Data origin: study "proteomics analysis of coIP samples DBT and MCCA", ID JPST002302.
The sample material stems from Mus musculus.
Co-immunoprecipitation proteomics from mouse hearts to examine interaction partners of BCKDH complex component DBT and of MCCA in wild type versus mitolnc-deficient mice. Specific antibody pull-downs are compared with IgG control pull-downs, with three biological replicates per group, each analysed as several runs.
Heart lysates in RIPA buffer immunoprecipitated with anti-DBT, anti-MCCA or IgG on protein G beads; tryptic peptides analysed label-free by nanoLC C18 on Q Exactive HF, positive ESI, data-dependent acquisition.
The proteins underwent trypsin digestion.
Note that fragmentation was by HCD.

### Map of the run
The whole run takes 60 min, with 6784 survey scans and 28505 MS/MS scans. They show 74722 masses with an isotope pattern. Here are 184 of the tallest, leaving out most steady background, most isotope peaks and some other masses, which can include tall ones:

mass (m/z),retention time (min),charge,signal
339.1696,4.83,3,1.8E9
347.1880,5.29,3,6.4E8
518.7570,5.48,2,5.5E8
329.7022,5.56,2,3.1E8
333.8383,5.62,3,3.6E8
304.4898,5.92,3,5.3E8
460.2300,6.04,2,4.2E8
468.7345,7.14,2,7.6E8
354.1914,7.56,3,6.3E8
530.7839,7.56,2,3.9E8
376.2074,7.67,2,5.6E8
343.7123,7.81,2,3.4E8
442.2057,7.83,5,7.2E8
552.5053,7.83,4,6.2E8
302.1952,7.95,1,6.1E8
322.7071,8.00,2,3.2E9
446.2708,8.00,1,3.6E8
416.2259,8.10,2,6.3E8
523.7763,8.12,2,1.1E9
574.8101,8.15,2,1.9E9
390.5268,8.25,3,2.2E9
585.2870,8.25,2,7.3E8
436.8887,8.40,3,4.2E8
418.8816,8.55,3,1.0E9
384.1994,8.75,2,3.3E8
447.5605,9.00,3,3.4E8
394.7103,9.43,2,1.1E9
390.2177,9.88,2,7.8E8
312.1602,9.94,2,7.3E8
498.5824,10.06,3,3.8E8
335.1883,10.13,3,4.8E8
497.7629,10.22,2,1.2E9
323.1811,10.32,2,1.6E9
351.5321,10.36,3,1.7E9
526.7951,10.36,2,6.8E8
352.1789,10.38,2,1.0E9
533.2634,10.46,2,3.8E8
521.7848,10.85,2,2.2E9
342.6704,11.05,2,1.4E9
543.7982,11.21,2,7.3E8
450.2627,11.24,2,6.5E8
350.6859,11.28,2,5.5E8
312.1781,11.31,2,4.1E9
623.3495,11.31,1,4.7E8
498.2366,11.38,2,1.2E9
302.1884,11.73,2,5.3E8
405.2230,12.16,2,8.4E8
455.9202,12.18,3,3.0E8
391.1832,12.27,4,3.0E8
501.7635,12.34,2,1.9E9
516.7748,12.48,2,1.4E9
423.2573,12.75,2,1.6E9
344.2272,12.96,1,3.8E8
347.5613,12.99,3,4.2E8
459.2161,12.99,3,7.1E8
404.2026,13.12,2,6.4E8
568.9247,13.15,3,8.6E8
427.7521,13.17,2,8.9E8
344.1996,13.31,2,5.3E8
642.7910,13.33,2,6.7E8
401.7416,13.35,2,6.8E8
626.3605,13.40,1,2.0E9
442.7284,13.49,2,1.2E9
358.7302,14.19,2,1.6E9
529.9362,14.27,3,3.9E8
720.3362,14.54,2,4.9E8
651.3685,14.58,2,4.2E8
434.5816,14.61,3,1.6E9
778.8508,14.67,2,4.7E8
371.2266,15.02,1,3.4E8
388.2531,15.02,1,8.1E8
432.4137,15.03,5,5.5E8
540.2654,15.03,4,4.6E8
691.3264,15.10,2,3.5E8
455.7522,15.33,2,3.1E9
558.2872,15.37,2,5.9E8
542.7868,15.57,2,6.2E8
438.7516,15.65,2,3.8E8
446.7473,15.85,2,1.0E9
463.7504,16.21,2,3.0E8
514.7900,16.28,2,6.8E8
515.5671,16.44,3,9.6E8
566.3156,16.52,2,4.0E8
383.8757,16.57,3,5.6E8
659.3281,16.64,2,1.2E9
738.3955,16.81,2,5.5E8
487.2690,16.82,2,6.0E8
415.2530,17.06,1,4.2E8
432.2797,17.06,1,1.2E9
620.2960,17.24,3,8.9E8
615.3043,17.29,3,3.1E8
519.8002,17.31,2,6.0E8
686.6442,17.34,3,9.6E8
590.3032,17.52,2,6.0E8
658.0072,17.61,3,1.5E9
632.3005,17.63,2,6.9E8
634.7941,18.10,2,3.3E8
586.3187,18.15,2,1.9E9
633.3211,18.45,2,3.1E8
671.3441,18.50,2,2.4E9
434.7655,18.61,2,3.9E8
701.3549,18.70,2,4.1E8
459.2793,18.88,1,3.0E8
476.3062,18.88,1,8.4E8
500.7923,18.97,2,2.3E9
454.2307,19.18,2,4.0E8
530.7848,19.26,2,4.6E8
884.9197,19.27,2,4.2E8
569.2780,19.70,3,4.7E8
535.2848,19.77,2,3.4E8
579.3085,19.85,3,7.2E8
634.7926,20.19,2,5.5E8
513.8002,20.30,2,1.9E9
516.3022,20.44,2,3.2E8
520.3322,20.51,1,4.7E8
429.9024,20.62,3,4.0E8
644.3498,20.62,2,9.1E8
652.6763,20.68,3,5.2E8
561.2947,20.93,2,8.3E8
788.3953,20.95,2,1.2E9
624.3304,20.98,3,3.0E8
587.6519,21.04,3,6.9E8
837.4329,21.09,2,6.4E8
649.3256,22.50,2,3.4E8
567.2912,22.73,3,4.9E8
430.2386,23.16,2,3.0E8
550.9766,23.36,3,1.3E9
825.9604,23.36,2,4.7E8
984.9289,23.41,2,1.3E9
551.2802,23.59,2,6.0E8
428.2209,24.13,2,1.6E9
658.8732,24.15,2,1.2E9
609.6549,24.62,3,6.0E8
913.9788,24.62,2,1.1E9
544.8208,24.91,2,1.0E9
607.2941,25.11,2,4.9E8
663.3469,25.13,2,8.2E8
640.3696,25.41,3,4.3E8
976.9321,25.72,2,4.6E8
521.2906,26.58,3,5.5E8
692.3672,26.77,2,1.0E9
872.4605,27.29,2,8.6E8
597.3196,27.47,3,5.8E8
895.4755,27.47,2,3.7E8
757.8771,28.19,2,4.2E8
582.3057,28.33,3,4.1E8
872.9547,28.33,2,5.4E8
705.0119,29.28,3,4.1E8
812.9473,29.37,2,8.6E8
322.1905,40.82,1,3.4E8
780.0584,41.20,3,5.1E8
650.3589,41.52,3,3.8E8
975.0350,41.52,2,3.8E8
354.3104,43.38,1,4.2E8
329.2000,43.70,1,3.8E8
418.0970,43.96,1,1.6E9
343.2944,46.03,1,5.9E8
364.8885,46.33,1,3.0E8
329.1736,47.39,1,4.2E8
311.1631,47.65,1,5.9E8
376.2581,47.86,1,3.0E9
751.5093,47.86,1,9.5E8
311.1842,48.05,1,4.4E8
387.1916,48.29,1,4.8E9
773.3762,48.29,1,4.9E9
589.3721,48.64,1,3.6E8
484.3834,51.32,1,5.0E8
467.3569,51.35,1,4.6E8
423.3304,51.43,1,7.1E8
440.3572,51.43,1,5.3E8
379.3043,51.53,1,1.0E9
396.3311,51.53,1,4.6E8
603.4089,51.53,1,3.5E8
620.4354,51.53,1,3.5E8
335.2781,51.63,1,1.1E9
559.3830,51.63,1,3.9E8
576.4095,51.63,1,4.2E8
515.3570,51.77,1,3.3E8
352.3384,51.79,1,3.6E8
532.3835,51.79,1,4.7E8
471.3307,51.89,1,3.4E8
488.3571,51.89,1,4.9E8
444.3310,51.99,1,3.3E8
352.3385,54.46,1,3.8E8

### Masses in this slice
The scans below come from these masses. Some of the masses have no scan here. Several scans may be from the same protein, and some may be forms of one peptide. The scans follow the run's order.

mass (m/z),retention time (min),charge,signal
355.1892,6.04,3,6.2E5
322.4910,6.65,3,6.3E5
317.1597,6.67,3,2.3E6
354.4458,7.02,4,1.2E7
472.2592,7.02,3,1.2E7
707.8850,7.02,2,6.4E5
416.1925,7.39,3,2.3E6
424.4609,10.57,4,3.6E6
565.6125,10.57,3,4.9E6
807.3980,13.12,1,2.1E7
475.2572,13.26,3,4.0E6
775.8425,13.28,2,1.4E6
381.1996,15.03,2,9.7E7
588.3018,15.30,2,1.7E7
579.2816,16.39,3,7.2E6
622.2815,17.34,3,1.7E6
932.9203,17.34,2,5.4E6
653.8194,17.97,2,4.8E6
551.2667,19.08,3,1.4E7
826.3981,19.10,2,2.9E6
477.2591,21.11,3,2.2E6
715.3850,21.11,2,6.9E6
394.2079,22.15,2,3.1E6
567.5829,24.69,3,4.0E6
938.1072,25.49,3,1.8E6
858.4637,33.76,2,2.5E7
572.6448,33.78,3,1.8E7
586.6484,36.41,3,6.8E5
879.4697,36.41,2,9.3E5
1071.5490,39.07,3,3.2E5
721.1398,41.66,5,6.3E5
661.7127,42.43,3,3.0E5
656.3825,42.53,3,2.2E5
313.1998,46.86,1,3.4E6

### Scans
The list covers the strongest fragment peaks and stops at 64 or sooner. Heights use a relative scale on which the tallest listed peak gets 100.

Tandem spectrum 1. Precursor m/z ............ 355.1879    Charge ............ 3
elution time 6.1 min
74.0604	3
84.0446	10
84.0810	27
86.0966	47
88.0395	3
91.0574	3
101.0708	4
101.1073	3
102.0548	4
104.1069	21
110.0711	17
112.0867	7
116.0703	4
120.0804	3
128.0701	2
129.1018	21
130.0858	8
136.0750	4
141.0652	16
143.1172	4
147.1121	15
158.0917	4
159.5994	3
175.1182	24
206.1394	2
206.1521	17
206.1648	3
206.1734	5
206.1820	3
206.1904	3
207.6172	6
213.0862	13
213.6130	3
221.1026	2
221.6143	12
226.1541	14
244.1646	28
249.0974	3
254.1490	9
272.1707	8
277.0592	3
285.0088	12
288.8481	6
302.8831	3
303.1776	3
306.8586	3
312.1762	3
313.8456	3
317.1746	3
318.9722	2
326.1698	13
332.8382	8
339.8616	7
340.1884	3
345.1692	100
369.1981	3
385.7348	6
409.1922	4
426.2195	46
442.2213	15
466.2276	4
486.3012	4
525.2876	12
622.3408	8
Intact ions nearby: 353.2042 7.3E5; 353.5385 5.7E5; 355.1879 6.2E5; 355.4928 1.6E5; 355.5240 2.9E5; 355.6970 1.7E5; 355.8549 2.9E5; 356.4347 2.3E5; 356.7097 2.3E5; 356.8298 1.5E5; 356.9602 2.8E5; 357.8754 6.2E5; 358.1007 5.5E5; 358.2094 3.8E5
Candidate: RMGPPVGGHR (probable, 90%)
Source protein: Heterogeneous nuclear ribonucleoprotein L (Hnrnpl, Q8R081)
Labelled peaks: {"imm. H": 110.0711, "imm. R-NH3": 112.0867, "y1-NH3": 158.0917, "y1": 175.1182, "y4(2+)": 213.6130, "b4(2+)": 221.6143, "int(PVG)": 254.1490, "y2": 312.1762, "a3": 317.1746, "b3": 345.1692, "y3": 369.1981, "y4-NH3": 409.1922, "y4": 426.2195, "b4": 442.2213, "y5": 525.2876, "y6": 622.3408}

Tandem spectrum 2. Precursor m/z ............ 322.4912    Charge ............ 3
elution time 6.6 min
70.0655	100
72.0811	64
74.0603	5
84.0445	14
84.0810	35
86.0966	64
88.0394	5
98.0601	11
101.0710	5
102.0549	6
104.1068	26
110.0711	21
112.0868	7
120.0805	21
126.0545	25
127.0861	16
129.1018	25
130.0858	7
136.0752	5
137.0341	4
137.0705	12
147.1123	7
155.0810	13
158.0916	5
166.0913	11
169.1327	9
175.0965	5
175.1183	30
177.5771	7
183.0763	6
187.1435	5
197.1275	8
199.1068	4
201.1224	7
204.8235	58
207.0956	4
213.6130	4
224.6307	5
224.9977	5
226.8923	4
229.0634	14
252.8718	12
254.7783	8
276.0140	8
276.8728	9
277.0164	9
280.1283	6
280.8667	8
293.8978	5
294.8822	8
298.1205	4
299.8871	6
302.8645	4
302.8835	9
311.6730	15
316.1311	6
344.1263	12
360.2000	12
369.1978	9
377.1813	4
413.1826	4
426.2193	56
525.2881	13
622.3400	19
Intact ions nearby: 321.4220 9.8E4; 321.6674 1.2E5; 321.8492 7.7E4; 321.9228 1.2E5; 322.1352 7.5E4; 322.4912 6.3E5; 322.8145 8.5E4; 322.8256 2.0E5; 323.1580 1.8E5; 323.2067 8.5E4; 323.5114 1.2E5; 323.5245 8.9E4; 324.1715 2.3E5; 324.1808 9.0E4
Against scan 1, the neutral mass is about 98.09 Da lighter. The peaks in common include scan 1's y1, y3, y4, y4(2+), y5 and y6. Moved by the same mass: scan 1's b4 to 344.1263 (b3 here).
Candidate: (ac)-M(ox)GPPVGGHR (likely, 80%)
Source protein: Heterogeneous nuclear ribonucleoprotein L (Hnrnpl, Q8R081), if the peptide is right
Labelled peaks: {"imm. P": 70.0655, "imm. V": 72.0811, "imm. H": 110.0711, "imm. R-NH3": 112.0868, "int(GP-CO)": 127.0861, "int(GP)": 155.0810, "y1-NH3": 158.0916, "int(PV-CO)": 169.1327, "y1": 175.1183, "b2-CH4SO": 183.0763, "int(PV)": 197.1275, "y4(2+)": 213.6130, "b2-H2O": 229.0634, "b3-CH4SO": 280.1283, "y6(2+)": 311.6730, "a3": 316.1311, "b3": 344.1263, "y7(2+)": 360.2000, "y3": 369.1978, "b4-CH4SO": 377.1813, "y4": 426.2193, "y5": 525.2881, "y6": 622.3400}

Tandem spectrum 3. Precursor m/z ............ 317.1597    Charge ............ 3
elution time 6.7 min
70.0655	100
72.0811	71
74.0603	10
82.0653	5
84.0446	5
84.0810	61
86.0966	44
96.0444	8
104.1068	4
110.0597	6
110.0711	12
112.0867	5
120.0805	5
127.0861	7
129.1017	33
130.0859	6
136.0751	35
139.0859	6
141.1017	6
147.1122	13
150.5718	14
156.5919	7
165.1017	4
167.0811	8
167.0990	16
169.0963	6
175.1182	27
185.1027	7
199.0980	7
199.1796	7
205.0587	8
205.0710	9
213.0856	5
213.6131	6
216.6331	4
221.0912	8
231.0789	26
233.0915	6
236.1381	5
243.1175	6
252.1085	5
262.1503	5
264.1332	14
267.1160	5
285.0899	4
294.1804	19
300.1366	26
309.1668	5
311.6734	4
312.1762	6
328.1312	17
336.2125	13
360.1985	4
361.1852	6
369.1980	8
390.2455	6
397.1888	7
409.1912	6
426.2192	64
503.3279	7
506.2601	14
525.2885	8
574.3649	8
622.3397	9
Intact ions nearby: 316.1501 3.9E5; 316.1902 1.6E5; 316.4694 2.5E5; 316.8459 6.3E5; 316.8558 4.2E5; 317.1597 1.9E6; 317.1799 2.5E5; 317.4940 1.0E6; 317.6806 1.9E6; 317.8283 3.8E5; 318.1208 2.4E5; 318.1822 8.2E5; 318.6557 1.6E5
Relative to scan 1, the neutral mass is about 114.08 Da lighter. Shared peaks include that scan's y1, y2, y3, y4, y4(2+), y5 and y6. Moved by the same mass: scan 1's b3 to 231.0789 (b2 here), b4 to 328.1312 (b3 here).
Candidate: (+26)-M(ox)GPPVGGHR (likely, 80%)
Source protein: Heterogeneous nuclear ribonucleoprotein L (Hnrnpl, Q8R081), if the peptide is right
Labelled peaks: {"imm. P": 70.0655, "imm. V": 72.0811, "imm. H": 110.0711, "imm. R-NH3": 112.0867, "y2(2+)": 156.5919, "b2-CH4SO": 167.0811, "y1": 175.1182, "y3(2+)": 185.1027, "y4(2+)": 213.6131, "b2": 231.0789, "int(GGH)": 252.1085, "b3-CH4SO": 264.1332, "int(PPV)": 294.1804, "a3": 300.1366, "y6(2+)": 311.6734, "y2": 312.1762, "b3": 328.1312, "y7(2+)": 360.1985, "b4-CH4SO": 361.1852, "y3": 369.1980, "y4-NH3": 409.1912, "y4": 426.2192, "y5": 525.2885, "y6": 622.3397}

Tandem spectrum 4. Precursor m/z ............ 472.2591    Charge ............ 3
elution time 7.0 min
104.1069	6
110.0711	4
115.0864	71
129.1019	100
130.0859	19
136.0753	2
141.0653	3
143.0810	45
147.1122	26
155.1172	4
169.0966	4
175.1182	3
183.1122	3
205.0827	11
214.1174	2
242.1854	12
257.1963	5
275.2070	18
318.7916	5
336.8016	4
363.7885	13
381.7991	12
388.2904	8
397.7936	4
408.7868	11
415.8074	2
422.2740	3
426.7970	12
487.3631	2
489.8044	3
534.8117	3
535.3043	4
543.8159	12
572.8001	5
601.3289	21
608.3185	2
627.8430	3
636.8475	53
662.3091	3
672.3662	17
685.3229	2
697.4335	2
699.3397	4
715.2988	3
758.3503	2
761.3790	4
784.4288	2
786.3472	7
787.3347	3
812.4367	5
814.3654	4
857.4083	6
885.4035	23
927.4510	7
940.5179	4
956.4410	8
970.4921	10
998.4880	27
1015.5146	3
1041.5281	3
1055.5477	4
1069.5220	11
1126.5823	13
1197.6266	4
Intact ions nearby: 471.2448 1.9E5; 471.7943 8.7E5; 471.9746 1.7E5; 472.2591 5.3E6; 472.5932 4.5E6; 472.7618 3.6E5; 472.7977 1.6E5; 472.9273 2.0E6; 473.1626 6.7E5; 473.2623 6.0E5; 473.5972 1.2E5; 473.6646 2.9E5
Candidate: AAADQDREAVLKK (confident, 99%)
Source protein: Atypical kinase COQ8A, mitochondrial (Coq8a, Q60936)
Labelled peaks: {"a2": 115.0864, "y1-H2O": 129.1019, "y1-NH3": 130.0859, "b2": 143.0810, "y1": 147.1122, "b3": 214.1174, "int(LK)": 242.1854, "y2-H2O": 257.1963, "y2": 275.2070, "y3": 388.2904, "y7(2+)": 422.2740, "y4": 487.3631, "y9-H2O(2+)": 534.8117, "y9-NH3(2+)": 535.3043, "y9(2+)": 543.8159, "y10(2+)": 601.3289, "y11-H2O(2+)": 627.8430, "y11(2+)": 636.8475, "y12(2+)": 672.3662}

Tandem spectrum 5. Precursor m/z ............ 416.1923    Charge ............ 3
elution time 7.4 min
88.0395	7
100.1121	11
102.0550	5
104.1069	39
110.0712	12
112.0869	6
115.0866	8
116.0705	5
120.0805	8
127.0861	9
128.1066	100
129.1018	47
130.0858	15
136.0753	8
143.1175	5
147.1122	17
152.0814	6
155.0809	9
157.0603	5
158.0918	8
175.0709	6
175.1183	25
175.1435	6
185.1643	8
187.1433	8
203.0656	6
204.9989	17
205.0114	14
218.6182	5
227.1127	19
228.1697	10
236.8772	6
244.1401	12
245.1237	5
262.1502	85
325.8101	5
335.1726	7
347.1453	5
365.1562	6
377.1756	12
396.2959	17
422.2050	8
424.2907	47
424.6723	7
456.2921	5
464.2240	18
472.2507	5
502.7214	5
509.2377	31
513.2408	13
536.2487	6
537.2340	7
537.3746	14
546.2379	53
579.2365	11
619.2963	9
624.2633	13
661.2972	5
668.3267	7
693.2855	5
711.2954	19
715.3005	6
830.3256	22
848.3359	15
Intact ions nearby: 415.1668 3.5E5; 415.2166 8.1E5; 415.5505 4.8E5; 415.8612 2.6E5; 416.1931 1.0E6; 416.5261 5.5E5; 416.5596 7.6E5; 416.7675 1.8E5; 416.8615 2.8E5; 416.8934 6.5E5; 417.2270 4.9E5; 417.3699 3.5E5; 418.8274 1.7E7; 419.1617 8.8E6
Candidate: (ac)-ISRPGDSDDSR (probable, 90%)
Source protein: Heterogeneous nuclear ribonucleoprotein L (Hnrnpl, Q8R081)
Labelled peaks: {"imm. D": 88.0395, "imm. R-NH3": 112.0869, "a1": 128.1066, "y1-NH3": 158.0918, "y1": 175.1183, "y2-H2O": 244.1401, "y2-NH3": 245.1237, "y2": 262.1502, "y3": 377.1756, "y8(2+)": 424.6723, "y9(2+)": 502.7214, "y10-H2O(2+)": 537.2340, "y10(2+)": 546.2379, "y5": 579.2365, "y8-H2O": 830.3256, "y8": 848.3359}

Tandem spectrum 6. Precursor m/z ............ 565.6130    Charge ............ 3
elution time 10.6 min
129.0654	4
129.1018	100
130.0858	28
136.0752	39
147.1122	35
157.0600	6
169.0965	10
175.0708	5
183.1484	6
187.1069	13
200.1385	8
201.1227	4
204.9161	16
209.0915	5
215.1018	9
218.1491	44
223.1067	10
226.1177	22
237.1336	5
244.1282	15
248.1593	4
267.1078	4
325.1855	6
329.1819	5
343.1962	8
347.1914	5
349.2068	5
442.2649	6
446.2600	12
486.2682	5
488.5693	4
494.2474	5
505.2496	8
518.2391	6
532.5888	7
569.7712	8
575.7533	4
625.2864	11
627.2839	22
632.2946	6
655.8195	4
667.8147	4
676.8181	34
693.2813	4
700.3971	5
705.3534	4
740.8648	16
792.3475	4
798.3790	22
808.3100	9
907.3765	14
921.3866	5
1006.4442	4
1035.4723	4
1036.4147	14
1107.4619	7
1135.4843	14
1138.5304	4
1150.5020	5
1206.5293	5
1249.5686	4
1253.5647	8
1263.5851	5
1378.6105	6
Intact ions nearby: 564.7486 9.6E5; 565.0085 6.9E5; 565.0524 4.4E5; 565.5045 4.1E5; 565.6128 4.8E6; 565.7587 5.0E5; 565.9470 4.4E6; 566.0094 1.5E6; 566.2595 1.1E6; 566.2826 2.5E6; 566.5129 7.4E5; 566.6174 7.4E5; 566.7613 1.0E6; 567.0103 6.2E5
Candidate: VDKVDEERYDVEAK (confident, 99%)
Source protein: Troponin I, cardiac muscle (Tnni3, P48787)
Labelled peaks: {"y1-H2O": 129.1018, "y1-NH3": 130.0858, "imm. Y": 136.0752, "y1": 147.1122, "a2": 187.1069, "y2-H2O": 200.1385, "y2-NH3": 201.1227, "b2": 215.1018, "y2": 218.1491, "int(DK)": 244.1282, "b3-H2O": 325.1855, "y3-H2O": 329.1819, "b3": 343.1962, "y3": 347.1914, "b4": 442.2649, "y4": 446.2600, "y12(3+)": 494.2474, "y8(2+)": 505.2496, "y13(3+)": 532.5888, "y9(2+)": 569.7712, "b10(2+)": 625.2864, "y10(2+)": 627.2839, "y11-H2O(2+)": 667.8147, "y11(2+)": 676.8181, "y12(2+)": 740.8648, "y13(2+)": 798.3790, "y9": 1138.5304, "b10": 1249.5686, "y10": 1253.5647}

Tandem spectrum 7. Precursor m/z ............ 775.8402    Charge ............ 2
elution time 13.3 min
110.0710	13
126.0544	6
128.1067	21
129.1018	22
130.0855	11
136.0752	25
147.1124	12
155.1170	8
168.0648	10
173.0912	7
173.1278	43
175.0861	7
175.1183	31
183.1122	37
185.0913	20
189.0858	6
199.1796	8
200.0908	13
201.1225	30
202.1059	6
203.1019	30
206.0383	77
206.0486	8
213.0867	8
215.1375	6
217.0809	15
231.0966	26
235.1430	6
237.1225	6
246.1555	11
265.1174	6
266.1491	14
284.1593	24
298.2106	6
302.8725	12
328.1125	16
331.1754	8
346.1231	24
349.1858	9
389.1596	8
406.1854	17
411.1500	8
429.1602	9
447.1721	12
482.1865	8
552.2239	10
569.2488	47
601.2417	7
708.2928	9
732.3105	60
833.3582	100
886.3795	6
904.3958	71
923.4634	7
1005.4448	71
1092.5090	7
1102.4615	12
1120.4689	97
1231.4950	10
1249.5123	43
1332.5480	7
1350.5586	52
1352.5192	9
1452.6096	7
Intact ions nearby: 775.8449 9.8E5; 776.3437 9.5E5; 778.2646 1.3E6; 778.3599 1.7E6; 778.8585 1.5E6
Candidate: VTTEDTATYYC(cam)AR (confident, 99%)
Source protein: Immunoglobulin heavy variable 3-1 (Ighv3-1, A0A075B5S6) (or a close relative)
Labelled peaks: {"imm. Y": 136.0752, "int(TA)": 173.0912, "a2": 173.1278, "y1": 175.1183, "b2-H2O": 183.1122, "int(TT-H2O)": 185.0913, "int(DT-CO)": 189.0858, "b2": 201.1225, "int(TT)": 203.1019, "int(TE-H2O)": 213.0867, "int(DT)": 217.0809, "int(TE)": 231.0966, "int(TY-CO)": 237.1225, "y2": 246.1555, "int(TY)": 265.1174, "b3-H2O": 284.1593, "int(TED-H2O)": 328.1125, "int(TED)": 346.1231, "y3-NH3": 389.1596, "y3": 406.1854, "int(TTED)": 447.1721, "y4-NH3": 552.2239, "y4": 569.2488, "y5": 732.3105, "y6": 833.3582, "y7-H2O": 886.3795, "y7": 904.3958, "y8": 1005.4448, "y9-H2O": 1102.4615, "y9": 1120.4689, "y10-H2O": 1231.4950, "y10": 1249.5123, "y11-H2O": 1332.5480, "y11": 1350.5586}

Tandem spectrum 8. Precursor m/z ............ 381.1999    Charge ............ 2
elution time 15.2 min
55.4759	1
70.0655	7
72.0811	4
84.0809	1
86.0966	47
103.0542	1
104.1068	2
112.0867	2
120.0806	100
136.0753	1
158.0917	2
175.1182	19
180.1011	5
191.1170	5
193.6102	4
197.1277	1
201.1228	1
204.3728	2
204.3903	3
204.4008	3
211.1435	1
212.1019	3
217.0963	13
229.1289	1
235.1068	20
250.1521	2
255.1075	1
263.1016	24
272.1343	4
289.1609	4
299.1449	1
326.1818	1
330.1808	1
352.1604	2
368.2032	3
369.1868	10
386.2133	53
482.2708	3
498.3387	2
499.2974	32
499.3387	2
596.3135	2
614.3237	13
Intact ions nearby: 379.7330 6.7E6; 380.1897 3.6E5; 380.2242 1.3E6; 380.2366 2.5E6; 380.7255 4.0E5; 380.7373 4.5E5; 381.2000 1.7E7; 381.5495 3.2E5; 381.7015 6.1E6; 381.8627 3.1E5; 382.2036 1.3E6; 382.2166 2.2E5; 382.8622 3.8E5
Candidate: DFLPGGR (likely, 80%)
Source protein: Protein inhibitor of activated STAT 2 (Pias2, A0A494B929), if the peptide is right
Labelled peaks: {"imm. P": 70.0655, "imm. L/I": 86.0966, "imm. R-NH3": 112.0867, "imm. F": 120.0806, "y1-NH3": 158.0917, "y1": 175.1182, "y4(2+)": 193.6102, "int(LP)": 211.1435, "int(PGG)": 212.1019, "a2": 235.1068, "y5(2+)": 250.1521, "b2": 263.1016, "y3-NH3": 272.1343, "y3": 289.1609, "y4-H2O": 368.2032, "y4-NH3": 369.1868, "y4": 386.2133, "y5-NH3": 482.2708, "y5": 499.2974}

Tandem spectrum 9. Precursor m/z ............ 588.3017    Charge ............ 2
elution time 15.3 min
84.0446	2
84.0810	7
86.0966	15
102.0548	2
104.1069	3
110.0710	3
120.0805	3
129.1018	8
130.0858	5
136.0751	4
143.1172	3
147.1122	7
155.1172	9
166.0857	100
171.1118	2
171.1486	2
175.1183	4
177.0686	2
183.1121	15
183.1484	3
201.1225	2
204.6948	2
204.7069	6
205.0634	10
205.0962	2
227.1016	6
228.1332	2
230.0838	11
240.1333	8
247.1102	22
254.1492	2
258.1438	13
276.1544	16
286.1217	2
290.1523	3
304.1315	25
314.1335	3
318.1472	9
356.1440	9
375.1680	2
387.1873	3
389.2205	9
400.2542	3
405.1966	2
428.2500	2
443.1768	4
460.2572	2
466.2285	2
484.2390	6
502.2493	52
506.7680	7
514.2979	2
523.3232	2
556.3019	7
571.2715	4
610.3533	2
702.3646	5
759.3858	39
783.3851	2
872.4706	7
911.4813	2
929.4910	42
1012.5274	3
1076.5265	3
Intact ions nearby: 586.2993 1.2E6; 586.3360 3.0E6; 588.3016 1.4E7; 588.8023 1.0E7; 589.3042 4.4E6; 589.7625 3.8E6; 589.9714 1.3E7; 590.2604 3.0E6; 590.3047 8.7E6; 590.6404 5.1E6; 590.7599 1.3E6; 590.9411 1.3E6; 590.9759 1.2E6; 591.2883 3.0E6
Candidate: VM(ox)GLGLSPEEK (confident, 99%)
Source protein: Apoptosis-inducing factor 1, mitochondrial (Aifm1, Q9Z0X1)
Labelled peaks: {"imm. E-H2O": 84.0446, "imm. K-NH3": 84.0810, "imm. L/I": 86.0966, "imm. E": 102.0548, "y1-H2O": 129.1018, "y1-NH3": 130.0858, "int(GL-CO)": 143.1172, "y1": 147.1122, "int(GL)": 171.1118, "int(M(ox)G-CO)": 177.0686, "b2-CH4SO": 183.1121, "int(LS)": 201.1225, "int(M(ox)G)": 205.0634, "int(PE)": 227.1016, "int(GLG)": 228.1332, "b3-CH4SO": 240.1333, "b2": 247.1102, "y2-H2O": 258.1438, "y2": 276.1544, "b3-H2O": 286.1217, "b3": 304.1315, "int(SPE)": 314.1335, "int(M(ox)GL)": 318.1472, "int(PEE)": 356.1440, "int(M(ox)GLG)": 375.1680, "y3-H2O": 387.1873, "y3": 405.1966, "int(SPEE)": 443.1768, "y4-H2O": 484.2390, "y4": 502.2493, "b6-CH4SO": 523.3232, "prec-CH4SO(2+)": 556.3019, "y5-H2O": 571.2715, "b7-CH4SO": 610.3533, "y6": 702.3646, "y7": 759.3858, "y8": 872.4706, "y9-H2O": 911.4813, "y9": 929.4910, "y10-CH4SO": 1012.5274, "y10": 1076.5265}

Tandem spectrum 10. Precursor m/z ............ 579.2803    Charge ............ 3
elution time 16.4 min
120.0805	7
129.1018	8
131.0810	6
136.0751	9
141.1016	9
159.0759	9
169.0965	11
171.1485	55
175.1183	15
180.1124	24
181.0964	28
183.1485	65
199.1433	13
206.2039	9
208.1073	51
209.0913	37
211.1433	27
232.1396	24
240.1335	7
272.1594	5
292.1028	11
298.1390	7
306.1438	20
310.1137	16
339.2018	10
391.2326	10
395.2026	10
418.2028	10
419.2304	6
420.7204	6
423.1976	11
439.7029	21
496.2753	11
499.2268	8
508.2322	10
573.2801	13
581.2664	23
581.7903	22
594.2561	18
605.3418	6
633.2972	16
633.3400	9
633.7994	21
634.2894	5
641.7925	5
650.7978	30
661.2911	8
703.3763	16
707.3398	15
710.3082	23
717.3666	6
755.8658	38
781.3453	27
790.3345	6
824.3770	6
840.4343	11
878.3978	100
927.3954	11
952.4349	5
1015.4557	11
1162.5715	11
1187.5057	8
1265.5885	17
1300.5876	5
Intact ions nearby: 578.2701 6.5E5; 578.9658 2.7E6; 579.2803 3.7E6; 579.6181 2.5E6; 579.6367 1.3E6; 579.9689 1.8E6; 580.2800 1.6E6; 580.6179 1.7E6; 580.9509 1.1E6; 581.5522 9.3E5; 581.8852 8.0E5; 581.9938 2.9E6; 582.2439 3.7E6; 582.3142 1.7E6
Candidate: QPPLLGDHPAEYGEGR (probable, 90%)
Source protein: a variant or close relative of Heterogeneous nuclear ribonucleoprotein L (Hnrnpl, Q8R081)
Labelled peaks: {"imm. Y": 136.0751, "int(PA-CO)": 141.1016, "int(PA)": 169.0965, "y1": 175.1183, "y3(2+)": 181.0964, "int(PL-CO)": 183.1485, "b2-H2O": 208.1073, "b2-NH3": 209.0913, "int(PL)": 211.1433, "y2": 232.1396, "int(PAE)": 298.1390, "b3-NH3": 306.1438, "int(GDH)": 310.1137, "y4": 418.2028, "b4-NH3": 419.2304, "b8-H2O(2+)": 420.7204, "int(LGDH)": 423.1976, "y8(2+)": 439.7029, "int(PLLGD)": 496.2753, "y9-H2O(2+)": 499.2268, "y9(2+)": 508.2322, "prec-H2O(3+)": 573.2801, "y5": 581.2664, "y11(2+)": 594.2561, "y12-H2O(2+)": 641.7925, "y12(2+)": 650.7978, "b7-H2O": 703.3763, "y13(2+)": 707.3398, "y6": 710.3082, "y14(2+)": 755.8658, "y7": 781.3453, "b8-H2O": 840.4343, "y8": 878.3978, "y9": 1015.4557, "y11": 1187.5057, "y12": 1300.5876}

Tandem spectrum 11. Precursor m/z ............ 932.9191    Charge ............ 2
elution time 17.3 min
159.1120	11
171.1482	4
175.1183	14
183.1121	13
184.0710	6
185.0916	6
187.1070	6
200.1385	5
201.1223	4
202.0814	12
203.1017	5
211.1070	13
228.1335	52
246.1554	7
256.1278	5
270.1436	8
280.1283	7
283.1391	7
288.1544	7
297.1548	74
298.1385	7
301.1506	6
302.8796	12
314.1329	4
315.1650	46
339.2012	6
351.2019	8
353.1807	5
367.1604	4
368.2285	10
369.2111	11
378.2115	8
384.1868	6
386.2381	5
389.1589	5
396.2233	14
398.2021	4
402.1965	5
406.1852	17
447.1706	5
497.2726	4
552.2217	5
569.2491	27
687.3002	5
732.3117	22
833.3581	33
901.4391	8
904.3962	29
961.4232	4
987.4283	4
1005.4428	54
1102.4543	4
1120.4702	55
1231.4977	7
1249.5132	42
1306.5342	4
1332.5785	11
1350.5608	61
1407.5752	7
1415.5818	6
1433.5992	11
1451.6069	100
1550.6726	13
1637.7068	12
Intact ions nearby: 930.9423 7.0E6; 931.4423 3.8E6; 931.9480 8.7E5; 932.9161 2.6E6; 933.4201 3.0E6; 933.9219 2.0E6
Compared with scan 7, this peptide measures about 314.16 Da heavier. The peaks in common include scan 7's y4, y5, y6, y7, y8, y9, y10 and y11.
Candidate: LNSVTTEDTATYYC(cam)AR (confident, 99%)
Source protein: Immunoglobulin heavy variable 3-1 (Ighv3-1, A0A075B5S6) (or a close relative)
Labelled peaks: {"int(SV-CO)": 159.1120, "y1": 175.1183, "int(VT-H2O)": 183.1121, "int(NS-H2O)": 184.0710, "int(TT-H2O)": 185.0916, "int(SV)": 187.1070, "a2": 200.1385, "int(VT)": 201.1223, "int(NS)": 202.0814, "int(TT)": 203.1017, "b2-NH3": 211.1070, "b2": 228.1335, "y2": 246.1554, "int(SVT-H2O)": 270.1436, "int(NSV-H2O)": 283.1391, "int(SVT)": 288.1544, "b3-H2O": 297.1548, "b3-NH3": 298.1385, "int(NSV)": 301.1506, "b3": 315.1650, "y3-NH3": 389.1589, "b4-H2O": 396.2233, "int(NSVT)": 402.1965, "y3": 406.1852, "int(TTED)": 447.1706, "b5-H2O": 497.2726, "y4-NH3": 552.2217, "y4": 569.2491, "y5": 732.3117, "y6": 833.3581, "y7": 904.3962, "y8-H2O": 987.4283, "y8": 1005.4428, "y9-H2O": 1102.4543, "y9": 1120.4702, "y10-H2O": 1231.4977, "y10": 1249.5132, "y11": 1350.5608, "y12-H2O": 1433.5992, "y12": 1451.6069, "y13": 1550.6726, "y14": 1637.7068}

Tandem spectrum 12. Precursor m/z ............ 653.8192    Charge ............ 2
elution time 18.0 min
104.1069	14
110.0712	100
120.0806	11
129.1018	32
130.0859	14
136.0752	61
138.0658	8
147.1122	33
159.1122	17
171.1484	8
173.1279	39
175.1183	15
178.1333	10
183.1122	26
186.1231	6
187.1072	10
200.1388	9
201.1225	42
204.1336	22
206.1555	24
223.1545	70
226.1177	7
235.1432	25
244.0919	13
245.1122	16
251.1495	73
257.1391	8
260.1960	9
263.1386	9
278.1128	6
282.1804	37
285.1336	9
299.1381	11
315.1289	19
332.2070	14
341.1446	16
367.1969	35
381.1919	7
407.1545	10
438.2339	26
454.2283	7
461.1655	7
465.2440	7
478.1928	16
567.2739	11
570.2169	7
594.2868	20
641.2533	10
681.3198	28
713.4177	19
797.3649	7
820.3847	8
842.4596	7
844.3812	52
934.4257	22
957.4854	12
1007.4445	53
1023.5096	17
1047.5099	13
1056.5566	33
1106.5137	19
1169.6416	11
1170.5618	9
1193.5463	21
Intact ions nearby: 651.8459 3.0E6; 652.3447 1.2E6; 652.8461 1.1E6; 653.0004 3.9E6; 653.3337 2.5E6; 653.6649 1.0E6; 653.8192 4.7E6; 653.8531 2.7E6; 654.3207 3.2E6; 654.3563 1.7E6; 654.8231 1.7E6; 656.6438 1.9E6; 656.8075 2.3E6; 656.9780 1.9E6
Candidate: ISVYYNEAYGK (confident, 99%)
Source protein: Tubulin beta-1 chain (Tubb1, A2AQ07)
Labelled peaks: {"y1-H2O": 129.1018, "y1-NH3": 130.0859, "imm. Y": 136.0752, "y1": 147.1122, "a2": 173.1279, "b2-H2O": 183.1122, "y2-H2O": 186.1231, "y2-NH3": 187.1072, "b2": 201.1225, "y2": 204.1336, "b3-H2O": 282.1804, "int(NEA)": 315.1289, "y3": 367.1969, "int(YNE)": 407.1545, "y4": 438.2339, "int(YNEA)": 478.1928, "y5": 567.2739, "int(YYNE)": 570.2169, "y6": 681.3198, "y7": 844.3812, "y8": 1007.4445, "y9": 1106.5137, "y10": 1193.5463}

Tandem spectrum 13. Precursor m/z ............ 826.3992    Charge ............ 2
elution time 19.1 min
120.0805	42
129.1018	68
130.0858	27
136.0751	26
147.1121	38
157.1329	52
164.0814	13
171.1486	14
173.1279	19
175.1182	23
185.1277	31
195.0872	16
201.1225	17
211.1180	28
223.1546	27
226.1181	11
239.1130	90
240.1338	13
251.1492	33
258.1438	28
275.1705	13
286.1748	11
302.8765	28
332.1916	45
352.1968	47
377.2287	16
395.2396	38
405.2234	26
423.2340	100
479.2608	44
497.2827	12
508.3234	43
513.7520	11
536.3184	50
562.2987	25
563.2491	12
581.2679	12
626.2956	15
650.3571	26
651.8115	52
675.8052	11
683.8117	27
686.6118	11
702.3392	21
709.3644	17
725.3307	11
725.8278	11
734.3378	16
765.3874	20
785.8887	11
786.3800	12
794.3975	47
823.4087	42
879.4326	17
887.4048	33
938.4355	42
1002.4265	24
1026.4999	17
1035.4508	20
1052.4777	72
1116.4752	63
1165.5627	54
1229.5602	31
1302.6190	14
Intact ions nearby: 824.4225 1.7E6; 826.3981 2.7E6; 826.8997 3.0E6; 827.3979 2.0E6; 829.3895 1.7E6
Candidate: AITHLNN(deam)NFM(ox)FGQK (confident, 99%)
Source protein: Heterogeneous nuclear ribonucleoprotein L (Hnrnpl, Q8R081)
Labelled peaks: {"imm. F": 120.0805, "y1-H2O": 129.1018, "y1-NH3": 130.0858, "y1": 147.1121, "a2": 157.1329, "b2": 185.1277, "int(TH-CO)": 211.1180, "int(HL-CO)": 223.1546, "int(TH)": 239.1130, "int(HL)": 251.1492, "y2-NH3": 258.1438, "y2": 275.1705, "b3": 286.1748, "y3": 332.1916, "int(ITH)": 352.1968, "a4": 395.2396, "b4-H2O": 405.2234, "b4": 423.2340, "y4": 479.2608, "a5": 508.3234, "b9(2+)": 513.7520, "b5": 536.3184, "y5-CH4SO": 562.2987, "y5": 626.2956, "b6": 650.3571, "y11-CH4SO(2+)": 651.8115, "y11(2+)": 683.8117, "y12-CH4SO(2+)": 702.3392, "y6-CH4SO": 709.3644, "y12-H2O(2+)": 725.3307, "y12-NH3(2+)": 725.8278, "y12(2+)": 734.3378, "b7": 765.3874, "prec-CH4SO(2+)": 794.3975, "y7-CH4SO": 823.4087, "b8": 879.4326, "y7": 887.4048, "y8-CH4SO": 938.4355, "y8": 1002.4265, "b9": 1026.4999, "y9-CH4SO": 1052.4777, "y9": 1116.4752, "y10-CH4SO": 1165.5627, "y10": 1229.5602, "y11-CH4SO": 1302.6190}

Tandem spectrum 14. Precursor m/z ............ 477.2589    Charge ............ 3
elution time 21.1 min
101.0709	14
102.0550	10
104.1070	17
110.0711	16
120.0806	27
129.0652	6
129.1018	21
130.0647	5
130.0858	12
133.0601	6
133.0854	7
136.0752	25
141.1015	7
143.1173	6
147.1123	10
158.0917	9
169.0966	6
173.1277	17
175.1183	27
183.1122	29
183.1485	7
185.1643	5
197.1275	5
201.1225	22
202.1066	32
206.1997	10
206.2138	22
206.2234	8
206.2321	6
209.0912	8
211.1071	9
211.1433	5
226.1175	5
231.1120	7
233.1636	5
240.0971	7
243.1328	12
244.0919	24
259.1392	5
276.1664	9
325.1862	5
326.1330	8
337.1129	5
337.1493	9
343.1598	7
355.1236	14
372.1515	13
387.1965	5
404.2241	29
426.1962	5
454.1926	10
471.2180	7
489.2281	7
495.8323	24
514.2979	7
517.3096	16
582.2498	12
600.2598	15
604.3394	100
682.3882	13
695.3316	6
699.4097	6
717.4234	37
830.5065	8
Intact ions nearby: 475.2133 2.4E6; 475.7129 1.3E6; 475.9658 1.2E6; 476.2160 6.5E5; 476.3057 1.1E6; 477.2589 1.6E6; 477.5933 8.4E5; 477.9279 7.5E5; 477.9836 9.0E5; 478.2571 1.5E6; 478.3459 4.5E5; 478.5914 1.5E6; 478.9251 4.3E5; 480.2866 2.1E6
Candidate: EVDQQLLSIQTR (confident, 99%)
Source protein: Tubulin beta-1 chain (Tubb1, A2AQ07)
Labelled peaks: {"imm. Q": 101.0709, "a1": 102.0550, "y1-NH3": 158.0917, "y1": 175.1183, "a2": 201.1225, "b2-H2O": 211.1071, "int(DQ)": 244.0919, "y2-NH3": 259.1392, "y2": 276.1664, "b3-H2O": 326.1330, "int(VDQ)": 343.1598, "int(DQQ)": 372.1515, "y3-NH3": 387.1965, "y3": 404.2241, "b4-H2O": 454.1926, "int(VDQQ)": 471.2180, "y4": 517.3096, "b5-H2O": 582.2498, "b5": 600.2598, "y5": 604.3394, "b6-H2O": 695.3316, "y6-H2O": 699.4097, "y6": 717.4234, "y7": 830.5065}

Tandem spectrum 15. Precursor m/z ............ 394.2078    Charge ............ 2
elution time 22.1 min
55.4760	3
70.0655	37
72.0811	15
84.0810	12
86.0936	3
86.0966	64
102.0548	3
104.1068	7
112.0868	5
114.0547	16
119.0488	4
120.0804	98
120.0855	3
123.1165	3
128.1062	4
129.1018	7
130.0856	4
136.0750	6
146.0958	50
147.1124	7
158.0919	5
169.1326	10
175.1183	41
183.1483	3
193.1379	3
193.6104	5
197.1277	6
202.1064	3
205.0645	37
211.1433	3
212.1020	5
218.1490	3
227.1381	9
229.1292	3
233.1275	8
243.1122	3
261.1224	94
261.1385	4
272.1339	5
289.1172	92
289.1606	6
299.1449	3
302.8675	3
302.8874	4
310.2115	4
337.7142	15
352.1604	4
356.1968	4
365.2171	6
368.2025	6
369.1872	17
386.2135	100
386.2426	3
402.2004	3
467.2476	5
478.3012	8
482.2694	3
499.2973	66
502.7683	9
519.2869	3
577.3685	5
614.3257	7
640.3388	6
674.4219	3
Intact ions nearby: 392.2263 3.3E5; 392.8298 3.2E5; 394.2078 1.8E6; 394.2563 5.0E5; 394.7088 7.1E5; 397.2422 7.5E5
Candidate: (+26)-DFLPGGR (probable, 85%)
Source protein: Protein inhibitor of activated STAT 2 (Pias2, A0A494B929)
Labelled peaks: {"imm. P": 70.0655, "imm. L/I": 86.0966, "imm. R-NH3": 112.0868, "a1": 114.0547, "imm. F": 120.0804, "y1-NH3": 158.0919, "y1": 175.1183, "int(LP-CO)": 183.1483, "y4(2+)": 193.6104, "int(LP)": 211.1433, "int(PGG)": 212.1020, "a2": 261.1224, "y3-NH3": 272.1339, "b2": 289.1172, "y3": 289.1606, "y4-H2O": 368.2025, "y4-NH3": 369.1872, "y4": 386.2135, "b3": 402.2004, "y5-NH3": 482.2694, "y5": 499.2973}

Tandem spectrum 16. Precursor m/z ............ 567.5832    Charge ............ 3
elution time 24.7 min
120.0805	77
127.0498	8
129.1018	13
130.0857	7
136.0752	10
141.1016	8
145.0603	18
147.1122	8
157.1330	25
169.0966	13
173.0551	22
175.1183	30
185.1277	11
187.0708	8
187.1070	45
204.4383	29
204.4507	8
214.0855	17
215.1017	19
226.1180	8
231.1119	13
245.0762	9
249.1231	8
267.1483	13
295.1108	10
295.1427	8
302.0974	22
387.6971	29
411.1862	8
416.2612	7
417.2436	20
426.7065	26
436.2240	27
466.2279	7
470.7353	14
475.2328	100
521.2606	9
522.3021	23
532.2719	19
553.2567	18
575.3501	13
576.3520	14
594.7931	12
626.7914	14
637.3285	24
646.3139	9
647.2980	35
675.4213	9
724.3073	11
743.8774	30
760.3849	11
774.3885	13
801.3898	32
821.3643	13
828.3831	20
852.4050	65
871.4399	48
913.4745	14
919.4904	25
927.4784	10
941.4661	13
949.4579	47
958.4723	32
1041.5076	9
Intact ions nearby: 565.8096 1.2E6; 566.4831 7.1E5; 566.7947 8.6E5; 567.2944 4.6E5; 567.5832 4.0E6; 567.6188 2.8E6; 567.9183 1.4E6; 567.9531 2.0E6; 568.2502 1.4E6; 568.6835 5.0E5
Candidate: N(deam)GEFFM(ox)SPHDFVTR (probable, 95%)
Source protein: Electrogenic aspartate/glutamate antiporter SLC25A13, mitochondrial (Slc25a13, Q9QXX4)
Labelled peaks: {"imm. F": 120.0805, "a2": 145.0603, "b2": 173.0551, "y1": 175.1183, "b3": 302.0974, "y6(2+)": 387.6971, "y7(2+)": 436.2240, "y8-H2O(2+)": 470.7353, "y9-CH4SO(2+)": 521.2606, "y4": 522.3021, "y9(2+)": 553.2567, "y10-CH4SO(2+)": 594.7931, "y10(2+)": 626.7914, "y5": 637.3285, "y6": 774.3885, "y7": 871.4399, "y8": 958.4723, "y9-CH4SO": 1041.5076}

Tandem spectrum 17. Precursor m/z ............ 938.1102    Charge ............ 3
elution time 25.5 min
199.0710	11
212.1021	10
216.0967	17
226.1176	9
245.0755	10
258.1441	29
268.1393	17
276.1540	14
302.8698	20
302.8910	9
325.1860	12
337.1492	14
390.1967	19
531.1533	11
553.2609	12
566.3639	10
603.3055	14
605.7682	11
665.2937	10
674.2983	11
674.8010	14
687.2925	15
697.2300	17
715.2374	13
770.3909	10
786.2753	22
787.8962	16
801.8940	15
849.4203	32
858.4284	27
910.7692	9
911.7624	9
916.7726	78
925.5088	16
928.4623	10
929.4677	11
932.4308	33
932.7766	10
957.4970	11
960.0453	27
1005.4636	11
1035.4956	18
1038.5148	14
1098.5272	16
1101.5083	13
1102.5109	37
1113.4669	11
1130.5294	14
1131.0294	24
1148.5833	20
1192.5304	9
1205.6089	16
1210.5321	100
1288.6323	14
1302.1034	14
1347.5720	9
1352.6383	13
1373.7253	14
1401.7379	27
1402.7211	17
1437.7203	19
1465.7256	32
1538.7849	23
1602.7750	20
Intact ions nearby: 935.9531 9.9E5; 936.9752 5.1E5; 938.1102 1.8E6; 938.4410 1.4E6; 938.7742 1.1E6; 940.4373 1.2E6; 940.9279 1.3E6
Candidate: (pyro)-QRPGQGLEWIGM(ox)IHPNSGSTNYNEK (confident, 99%)
Source protein: Immunoglobulin heavy variable 1-64 (Ighv1-64, A0A075B5X3)
Labelled peaks: {"int(PN)": 212.1021, "int(TN)": 216.0967, "y2-H2O": 258.1441, "b2": 268.1393, "y2": 276.1540, "y3": 390.1967, "y4": 553.2609, "b11(2+)": 603.3055, "y11(2+)": 605.7682, "y12-H2O(2+)": 665.2937, "y12(2+)": 674.2983, "y12(2+) 13C": 674.8010, "b14(2+)": 801.8940, "b8": 849.4203, "prec-CH4SO(3+)": 916.7726, "prec-NH3(3+)": 932.4308, "b9": 1035.4956, "b21(2+)": 1130.5294, "b21(2+) 13C": 1131.0294, "b10": 1148.5833, "y11-H2O": 1192.5304, "b11": 1205.6089, "y11": 1210.5321, "b12-CH4SO": 1288.6323, "b12": 1352.6383, "a13": 1437.7203, "b13": 1465.7256, "b14-CH4SO": 1538.7849, "b14": 1602.7750}

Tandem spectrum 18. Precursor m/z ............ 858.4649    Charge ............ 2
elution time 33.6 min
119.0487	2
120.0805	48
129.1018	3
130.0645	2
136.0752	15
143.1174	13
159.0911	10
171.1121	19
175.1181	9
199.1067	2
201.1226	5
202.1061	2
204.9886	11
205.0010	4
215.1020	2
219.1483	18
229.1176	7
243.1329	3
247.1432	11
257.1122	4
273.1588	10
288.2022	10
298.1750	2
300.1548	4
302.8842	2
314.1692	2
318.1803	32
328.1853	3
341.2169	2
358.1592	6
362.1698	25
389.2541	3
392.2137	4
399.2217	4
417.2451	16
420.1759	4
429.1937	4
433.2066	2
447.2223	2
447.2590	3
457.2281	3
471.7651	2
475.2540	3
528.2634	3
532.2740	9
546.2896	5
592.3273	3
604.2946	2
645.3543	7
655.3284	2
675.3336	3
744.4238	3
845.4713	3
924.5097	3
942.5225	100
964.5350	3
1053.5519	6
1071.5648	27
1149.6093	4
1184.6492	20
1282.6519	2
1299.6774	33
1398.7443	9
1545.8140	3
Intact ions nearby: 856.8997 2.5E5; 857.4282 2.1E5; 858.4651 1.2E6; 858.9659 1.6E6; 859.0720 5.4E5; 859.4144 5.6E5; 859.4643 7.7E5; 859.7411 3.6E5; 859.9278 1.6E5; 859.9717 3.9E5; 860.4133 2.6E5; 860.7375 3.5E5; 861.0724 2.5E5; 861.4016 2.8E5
Candidate: AVFVDLEPTVIDEIR (confident, 99%)
Source protein: Tubulin alpha-4A chain (Tuba4a, P68368)
Labelled peaks: {"imm. F": 120.0805, "a2": 143.1174, "b2": 171.1121, "y1": 175.1181, "int(PT)": 199.1067, "int(TV)": 201.1226, "int(VD)": 215.1020, "int(VF-CO)": 219.1483, "int(DL)": 229.1176, "int(LE)": 243.1329, "int(VF)": 247.1432, "y2": 288.2022, "int(PTV)": 298.1750, "b3": 318.1803, "int(VDL)": 328.1853, "int(DLE)": 358.1592, "int(FVD)": 362.1698, "a4": 389.2541, "b4": 417.2451, "int(VDLE)": 457.2281, "y8(2+)": 471.7651, "int(FVDL)": 475.2540, "b5": 532.2740, "b6": 645.3543, "int(PTVIDE)": 655.3284, "y6": 744.4238, "y7": 845.4713, "y8-H2O": 924.5097, "y8": 942.5225, "b10-H2O": 1053.5519, "b10": 1071.5648, "b11": 1184.6492, "y11-NH3": 1282.6519, "b12": 1299.6774, "y12": 1398.7443, "y13": 1545.8140}

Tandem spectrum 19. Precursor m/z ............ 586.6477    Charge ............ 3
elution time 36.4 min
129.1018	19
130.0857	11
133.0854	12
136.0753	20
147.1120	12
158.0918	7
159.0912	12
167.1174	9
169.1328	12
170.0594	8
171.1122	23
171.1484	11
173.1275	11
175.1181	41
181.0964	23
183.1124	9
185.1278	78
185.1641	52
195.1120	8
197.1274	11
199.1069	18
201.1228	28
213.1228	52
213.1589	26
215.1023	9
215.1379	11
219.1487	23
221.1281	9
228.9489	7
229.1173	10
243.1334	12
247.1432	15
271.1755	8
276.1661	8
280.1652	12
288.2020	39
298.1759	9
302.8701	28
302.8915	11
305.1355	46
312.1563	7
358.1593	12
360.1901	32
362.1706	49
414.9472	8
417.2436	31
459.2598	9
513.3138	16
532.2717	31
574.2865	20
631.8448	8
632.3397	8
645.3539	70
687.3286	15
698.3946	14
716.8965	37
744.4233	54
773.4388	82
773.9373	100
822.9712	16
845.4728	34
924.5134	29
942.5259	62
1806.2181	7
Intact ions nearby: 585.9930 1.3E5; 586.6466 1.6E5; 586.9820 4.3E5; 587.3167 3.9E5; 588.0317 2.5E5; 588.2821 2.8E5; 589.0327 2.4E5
Against scan 18, the neutral mass is about 42.01 Da heavier. Recurring here: that scan's y1, y2, y6, y7 and y8. Moved by the same mass: scan 18's b2 to 213.1228, b3 to 360.1901, b4 to 459.2598, b5 to 574.2865.
Candidate: (ac)-AVFVDLEPTVIDEIR (probable, 85%)
Source protein: Tubulin alpha-4A chain (Tuba4a, P68368)
Labelled peaks: {"y1-NH3": 158.0918, "y1": 175.1181, "a2": 185.1278, "b2-H2O": 195.1120, "b2": 213.1228, "y2-NH3": 271.1755, "int(PTV-H2O)": 280.1652, "y2": 288.2020, "int(PTV)": 298.1759, "int(DLE)": 358.1593, "b3": 360.1901, "int(FVD)": 362.1706, "y3": 417.2436, "b4": 459.2598, "y4": 532.2717, "b5": 574.2865, "y5": 645.3539, "y6": 744.4233, "y7": 845.4728, "y8-H2O": 924.5134, "y8": 942.5259}

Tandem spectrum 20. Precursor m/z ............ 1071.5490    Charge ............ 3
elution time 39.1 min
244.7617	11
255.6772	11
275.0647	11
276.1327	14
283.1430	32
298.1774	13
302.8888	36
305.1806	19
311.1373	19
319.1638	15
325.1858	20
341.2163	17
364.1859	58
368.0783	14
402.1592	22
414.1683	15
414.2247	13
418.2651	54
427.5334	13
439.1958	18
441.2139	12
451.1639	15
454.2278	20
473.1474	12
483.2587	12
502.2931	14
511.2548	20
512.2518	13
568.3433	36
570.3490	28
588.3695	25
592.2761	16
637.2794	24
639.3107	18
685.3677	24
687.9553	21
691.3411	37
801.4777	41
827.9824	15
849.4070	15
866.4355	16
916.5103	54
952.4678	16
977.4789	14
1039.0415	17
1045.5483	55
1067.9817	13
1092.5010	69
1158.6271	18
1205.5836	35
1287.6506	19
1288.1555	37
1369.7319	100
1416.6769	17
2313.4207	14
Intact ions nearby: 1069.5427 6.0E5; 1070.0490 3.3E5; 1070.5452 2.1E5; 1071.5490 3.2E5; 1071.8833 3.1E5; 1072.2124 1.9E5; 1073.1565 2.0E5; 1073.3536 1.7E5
Candidate: SIYFQPPSFYVSAQDLPNIEN(deam)GGVAVLTGK (probable, 90%)
Source protein: Apoptosis-inducing factor 1, mitochondrial (Aifm1, Q9Z0X1)
Labelled peaks: {"y3": 305.1806, "int(LPN)": 325.1858, "b3": 364.1859, "int(SAQD)": 402.1592, "y4": 418.2651, "int(YFQ)": 439.1958, "int(QDLP)": 454.2278, "a4": 483.2587, "b4": 511.2548, "y6": 588.3695, "int(PPSFY)": 592.2761, "b5": 639.3107, "y14(2+)": 685.3677, "int(PPSFYV)": 691.3411, "y9": 801.4777, "y10": 916.5103, "y11": 1045.5483, "y12": 1158.6271, "y25(2+)": 1287.6506, "y25(2+) 13C": 1288.1555, "y14": 1369.7319, "b12": 1416.6769}

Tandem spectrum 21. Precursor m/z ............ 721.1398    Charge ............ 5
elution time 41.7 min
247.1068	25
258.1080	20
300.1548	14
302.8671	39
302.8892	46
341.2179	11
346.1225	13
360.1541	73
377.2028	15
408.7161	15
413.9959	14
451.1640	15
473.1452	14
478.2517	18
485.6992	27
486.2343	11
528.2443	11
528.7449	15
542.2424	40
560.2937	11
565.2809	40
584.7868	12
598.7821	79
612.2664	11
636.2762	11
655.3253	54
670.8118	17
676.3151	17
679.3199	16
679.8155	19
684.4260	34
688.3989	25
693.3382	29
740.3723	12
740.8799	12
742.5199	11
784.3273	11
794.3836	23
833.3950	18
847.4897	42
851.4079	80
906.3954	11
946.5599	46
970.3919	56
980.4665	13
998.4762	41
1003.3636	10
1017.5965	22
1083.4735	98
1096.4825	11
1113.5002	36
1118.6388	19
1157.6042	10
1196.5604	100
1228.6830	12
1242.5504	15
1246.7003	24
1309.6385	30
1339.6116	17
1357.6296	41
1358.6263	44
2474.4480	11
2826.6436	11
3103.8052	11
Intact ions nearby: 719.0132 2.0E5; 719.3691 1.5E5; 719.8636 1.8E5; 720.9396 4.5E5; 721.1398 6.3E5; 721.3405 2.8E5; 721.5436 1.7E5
Candidate: AM(ox)EDAHLDAILILGEAFASEEPFDFGTQSTTEK as its M+2 isotope (probable, 90%)
Source protein: Atypical kinase COQ8A, mitochondrial (Coq8a, Q60936)
Labelled peaks: {"int(GEA)": 258.1080, "int(LDA)": 300.1548, "int(SEE)": 346.1225, "int(PFD)": 360.1541, "y3": 377.2028, "y4": 478.2517, "b9(2+)": 485.6992, "b10(2+)": 542.2424, "y5": 565.2809, "b11(2+)": 598.7821, "b12(2+)": 655.3253, "y6-NH3": 676.3151, "y12(2+)": 679.3199, "y12(2+) 13C": 679.8155, "y6": 693.3382, "b14(2+)": 740.3723, "b14(2+) 13C": 740.8799, "b7": 784.3273, "y7": 794.3836, "y8-H2O": 833.3950, "y8": 851.4079, "b9-CH4SO": 906.3954, "b9": 970.3919, "y9-H2O": 980.4665, "y9": 998.4762, "b10": 1083.4735, "y10-NH3": 1096.4825, "y10": 1113.5002, "b11": 1196.5604, "y11-H2O": 1242.5504, "b12": 1309.6385, "y12-H2O": 1339.6116, "y12": 1357.6296, "y12 13C": 1358.6263}

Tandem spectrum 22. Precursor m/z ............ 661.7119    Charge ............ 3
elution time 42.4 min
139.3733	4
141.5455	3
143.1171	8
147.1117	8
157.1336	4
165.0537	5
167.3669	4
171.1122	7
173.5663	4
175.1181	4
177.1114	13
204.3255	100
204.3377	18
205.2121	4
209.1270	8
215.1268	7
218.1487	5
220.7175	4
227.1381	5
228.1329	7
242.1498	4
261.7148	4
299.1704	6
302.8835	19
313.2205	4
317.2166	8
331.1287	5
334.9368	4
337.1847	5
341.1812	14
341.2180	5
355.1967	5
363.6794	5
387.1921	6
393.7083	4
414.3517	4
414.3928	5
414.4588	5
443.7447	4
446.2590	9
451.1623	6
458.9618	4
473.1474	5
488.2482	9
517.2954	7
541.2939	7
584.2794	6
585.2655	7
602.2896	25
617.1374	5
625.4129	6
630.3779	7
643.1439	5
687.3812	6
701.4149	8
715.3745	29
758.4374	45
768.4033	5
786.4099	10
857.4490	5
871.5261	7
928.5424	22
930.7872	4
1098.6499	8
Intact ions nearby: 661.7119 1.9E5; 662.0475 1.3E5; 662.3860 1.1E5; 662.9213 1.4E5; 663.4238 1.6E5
Candidate: (ac)-LANFGGLAVGLGIGALAEVAK (probable, 85%)
Source protein: Atypical kinase COQ8A, mitochondrial (Coq8a, Q60936)
Labelled peaks: {"int(GL-CO)": 143.1171, "y1": 147.1117, "int(GL)": 171.1122, "b2-H2O": 209.1270, "y2": 218.1487, "b2": 227.1381, "int(GGL)": 228.1329, "int(GLA)": 242.1498, "int(GGLA)": 299.1704, "y3": 317.2166, "b3": 341.1812, "int(GLAV)": 341.2180, "y4": 446.2590, "b4": 488.2482, "y5": 517.2954, "b6-H2O": 584.2794, "b6-NH3": 585.2655, "b6": 602.2896, "y6": 630.3779, "a7": 687.3812, "y7": 701.4149, "b7": 715.3745, "y8": 758.4374, "b8-H2O": 768.4033, "b8": 786.4099, "y9": 871.5261, "y10": 928.5424, "y12": 1098.6499}

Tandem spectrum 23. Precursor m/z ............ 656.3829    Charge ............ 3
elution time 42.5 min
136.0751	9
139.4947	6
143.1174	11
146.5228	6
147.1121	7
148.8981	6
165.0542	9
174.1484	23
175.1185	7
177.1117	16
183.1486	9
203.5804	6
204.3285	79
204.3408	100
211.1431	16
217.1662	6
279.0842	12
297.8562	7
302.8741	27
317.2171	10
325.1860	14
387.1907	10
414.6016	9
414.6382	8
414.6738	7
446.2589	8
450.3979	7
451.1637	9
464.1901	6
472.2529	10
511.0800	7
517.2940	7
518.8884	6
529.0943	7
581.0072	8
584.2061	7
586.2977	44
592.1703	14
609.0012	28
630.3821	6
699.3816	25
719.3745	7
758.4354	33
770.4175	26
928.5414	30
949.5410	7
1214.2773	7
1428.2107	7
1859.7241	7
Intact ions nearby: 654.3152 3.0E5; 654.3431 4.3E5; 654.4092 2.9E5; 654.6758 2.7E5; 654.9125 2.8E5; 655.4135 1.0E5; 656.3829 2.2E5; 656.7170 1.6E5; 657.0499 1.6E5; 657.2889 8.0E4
Against scan 22, the neutral mass is about 15.99 Da lighter. Recurring here: that scan's y1, y3, y4, y5, y6, y8 and y10. Shifted by that mass: scan 22's b3 to 325.1860, b4 to 472.2529, b6 to 586.2977, b7 to 699.3816, b8 to 770.4175.
Candidate: (+26)-LANFGGLAVGLGIGALAEVAK (probable, 90%)
Source protein: Atypical kinase COQ8A, mitochondrial (Coq8a, Q60936)
Labelled peaks: {"y1": 147.1121, "a2": 183.1486, "b2": 211.1431, "y3": 317.2171, "b3": 325.1860, "y4": 446.2589, "b4": 472.2529, "y5": 517.2940, "b6": 586.2977, "y6": 630.3821, "b7": 699.3816, "y8": 758.4354, "b8": 770.4175, "y10": 928.5414}

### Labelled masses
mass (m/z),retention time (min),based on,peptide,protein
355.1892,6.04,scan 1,RMGPPVGGHR,Hnrnpl
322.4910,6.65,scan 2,(ac)-M(ox)GPPVGGHR (uncertain),"Hnrnpl, if the peptide is right"
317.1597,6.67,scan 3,(+26)-M(ox)GPPVGGHR (uncertain),"Hnrnpl, if the peptide is right"
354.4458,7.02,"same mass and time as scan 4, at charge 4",AAADQDREAVLKK,Coq8a
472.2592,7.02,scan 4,AAADQDREAVLKK,Coq8a
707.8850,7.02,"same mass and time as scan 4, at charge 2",AAADQDREAVLKK,Coq8a
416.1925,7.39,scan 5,(ac)-ISRPGDSDDSR,Hnrnpl
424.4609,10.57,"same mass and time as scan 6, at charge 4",VDKVDEERYDVEAK,Tnni3
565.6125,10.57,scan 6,VDKVDEERYDVEAK,Tnni3
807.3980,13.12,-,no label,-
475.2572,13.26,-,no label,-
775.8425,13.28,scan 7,VTTEDTATYYC(cam)AR,Ighv3-1 (or a close relative)
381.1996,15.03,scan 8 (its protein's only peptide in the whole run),DFLPGGR (uncertain),"Pias2, if the peptide is right (rests on one peptide)"
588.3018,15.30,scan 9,VM(ox)GLGLSPEEK,Aifm1
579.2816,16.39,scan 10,QPPLLGDHPAEYGEGR,a variant or close relative of Hnrnpl
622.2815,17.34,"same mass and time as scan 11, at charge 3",LNSVTTEDTATYYC(cam)AR,Ighv3-1 (or a close relative)
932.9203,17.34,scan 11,LNSVTTEDTATYYC(cam)AR,Ighv3-1 (or a close relative)
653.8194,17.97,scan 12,ISVYYNEAYGK,Tubb1
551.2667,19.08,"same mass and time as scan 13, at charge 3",AITHLNN(deam)NFM(ox)FGQK,Hnrnpl
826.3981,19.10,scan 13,AITHLNN(deam)NFM(ox)FGQK,Hnrnpl
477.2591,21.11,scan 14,EVDQQLLSIQTR,Tubb1
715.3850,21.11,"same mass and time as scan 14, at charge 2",EVDQQLLSIQTR,Tubb1
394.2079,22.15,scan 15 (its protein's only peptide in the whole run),(+26)-DFLPGGR,Pias2 (rests on one peptide)
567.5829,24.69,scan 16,N(deam)GEFFM(ox)SPHDFVTR,Slc25a13
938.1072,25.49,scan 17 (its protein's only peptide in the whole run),(pyro)-QRPGQGLEWIGM(ox)IHPNSGSTNYNEK,Ighv1-64 (rests on one peptide)
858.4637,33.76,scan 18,AVFVDLEPTVIDEIR,Tuba4a
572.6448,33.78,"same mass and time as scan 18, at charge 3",AVFVDLEPTVIDEIR,Tuba4a
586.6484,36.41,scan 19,(ac)-AVFVDLEPTVIDEIR,Tuba4a
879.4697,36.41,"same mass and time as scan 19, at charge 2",(ac)-AVFVDLEPTVIDEIR,Tuba4a
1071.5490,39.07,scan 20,SIYFQPPSFYVSAQDLPNIEN(deam)GGVAVLTGK,Aifm1
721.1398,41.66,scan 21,AM(ox)EDAHLDAILILGEAFASEEPFDFGTQSTTEK as its M+2 isotope,Coq8a
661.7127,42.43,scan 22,(ac)-LANFGGLAVGLGIGALAEVAK,Coq8a
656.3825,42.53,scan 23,(+26)-LANFGGLAVGLGIGALAEVAK,Coq8a
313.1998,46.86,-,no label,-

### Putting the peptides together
- Scans 1, 5, 10 and 13: 4 peptides of Heterogeneous nuclear ribonucleoprotein L (Hnrnpl, Q8R081) or of its close relatives. Scans 2 and 3 may belong here too.
- Scans 4, 21, 22 and 23: 3 peptides of Atypical kinase COQ8A, mitochondrial (Coq8a, Q60936). These scans cover residues 211-231, 525-537 and 551-583 of its 645 residues.
- Scans 7 and 11: 2 peptides of Immunoglobulin heavy variable 3-1 (Ighv3-1, A0A075B5S6). These scans cover residues 101-116 of its 116 residues. Each could also come from a close relative.
- Scans 9 and 20: 2 peptides of Apoptosis-inducing factor 1, mitochondrial (Aifm1, Q9Z0X1). These scans cover residues 98-108 and 201-230 of its 612 residues.
- Scans 12 and 14: 2 peptides of Tubulin beta-1 chain (Tubb1, A2AQ07). These scans cover residues 47-57 and 325-336 of its 451 residues.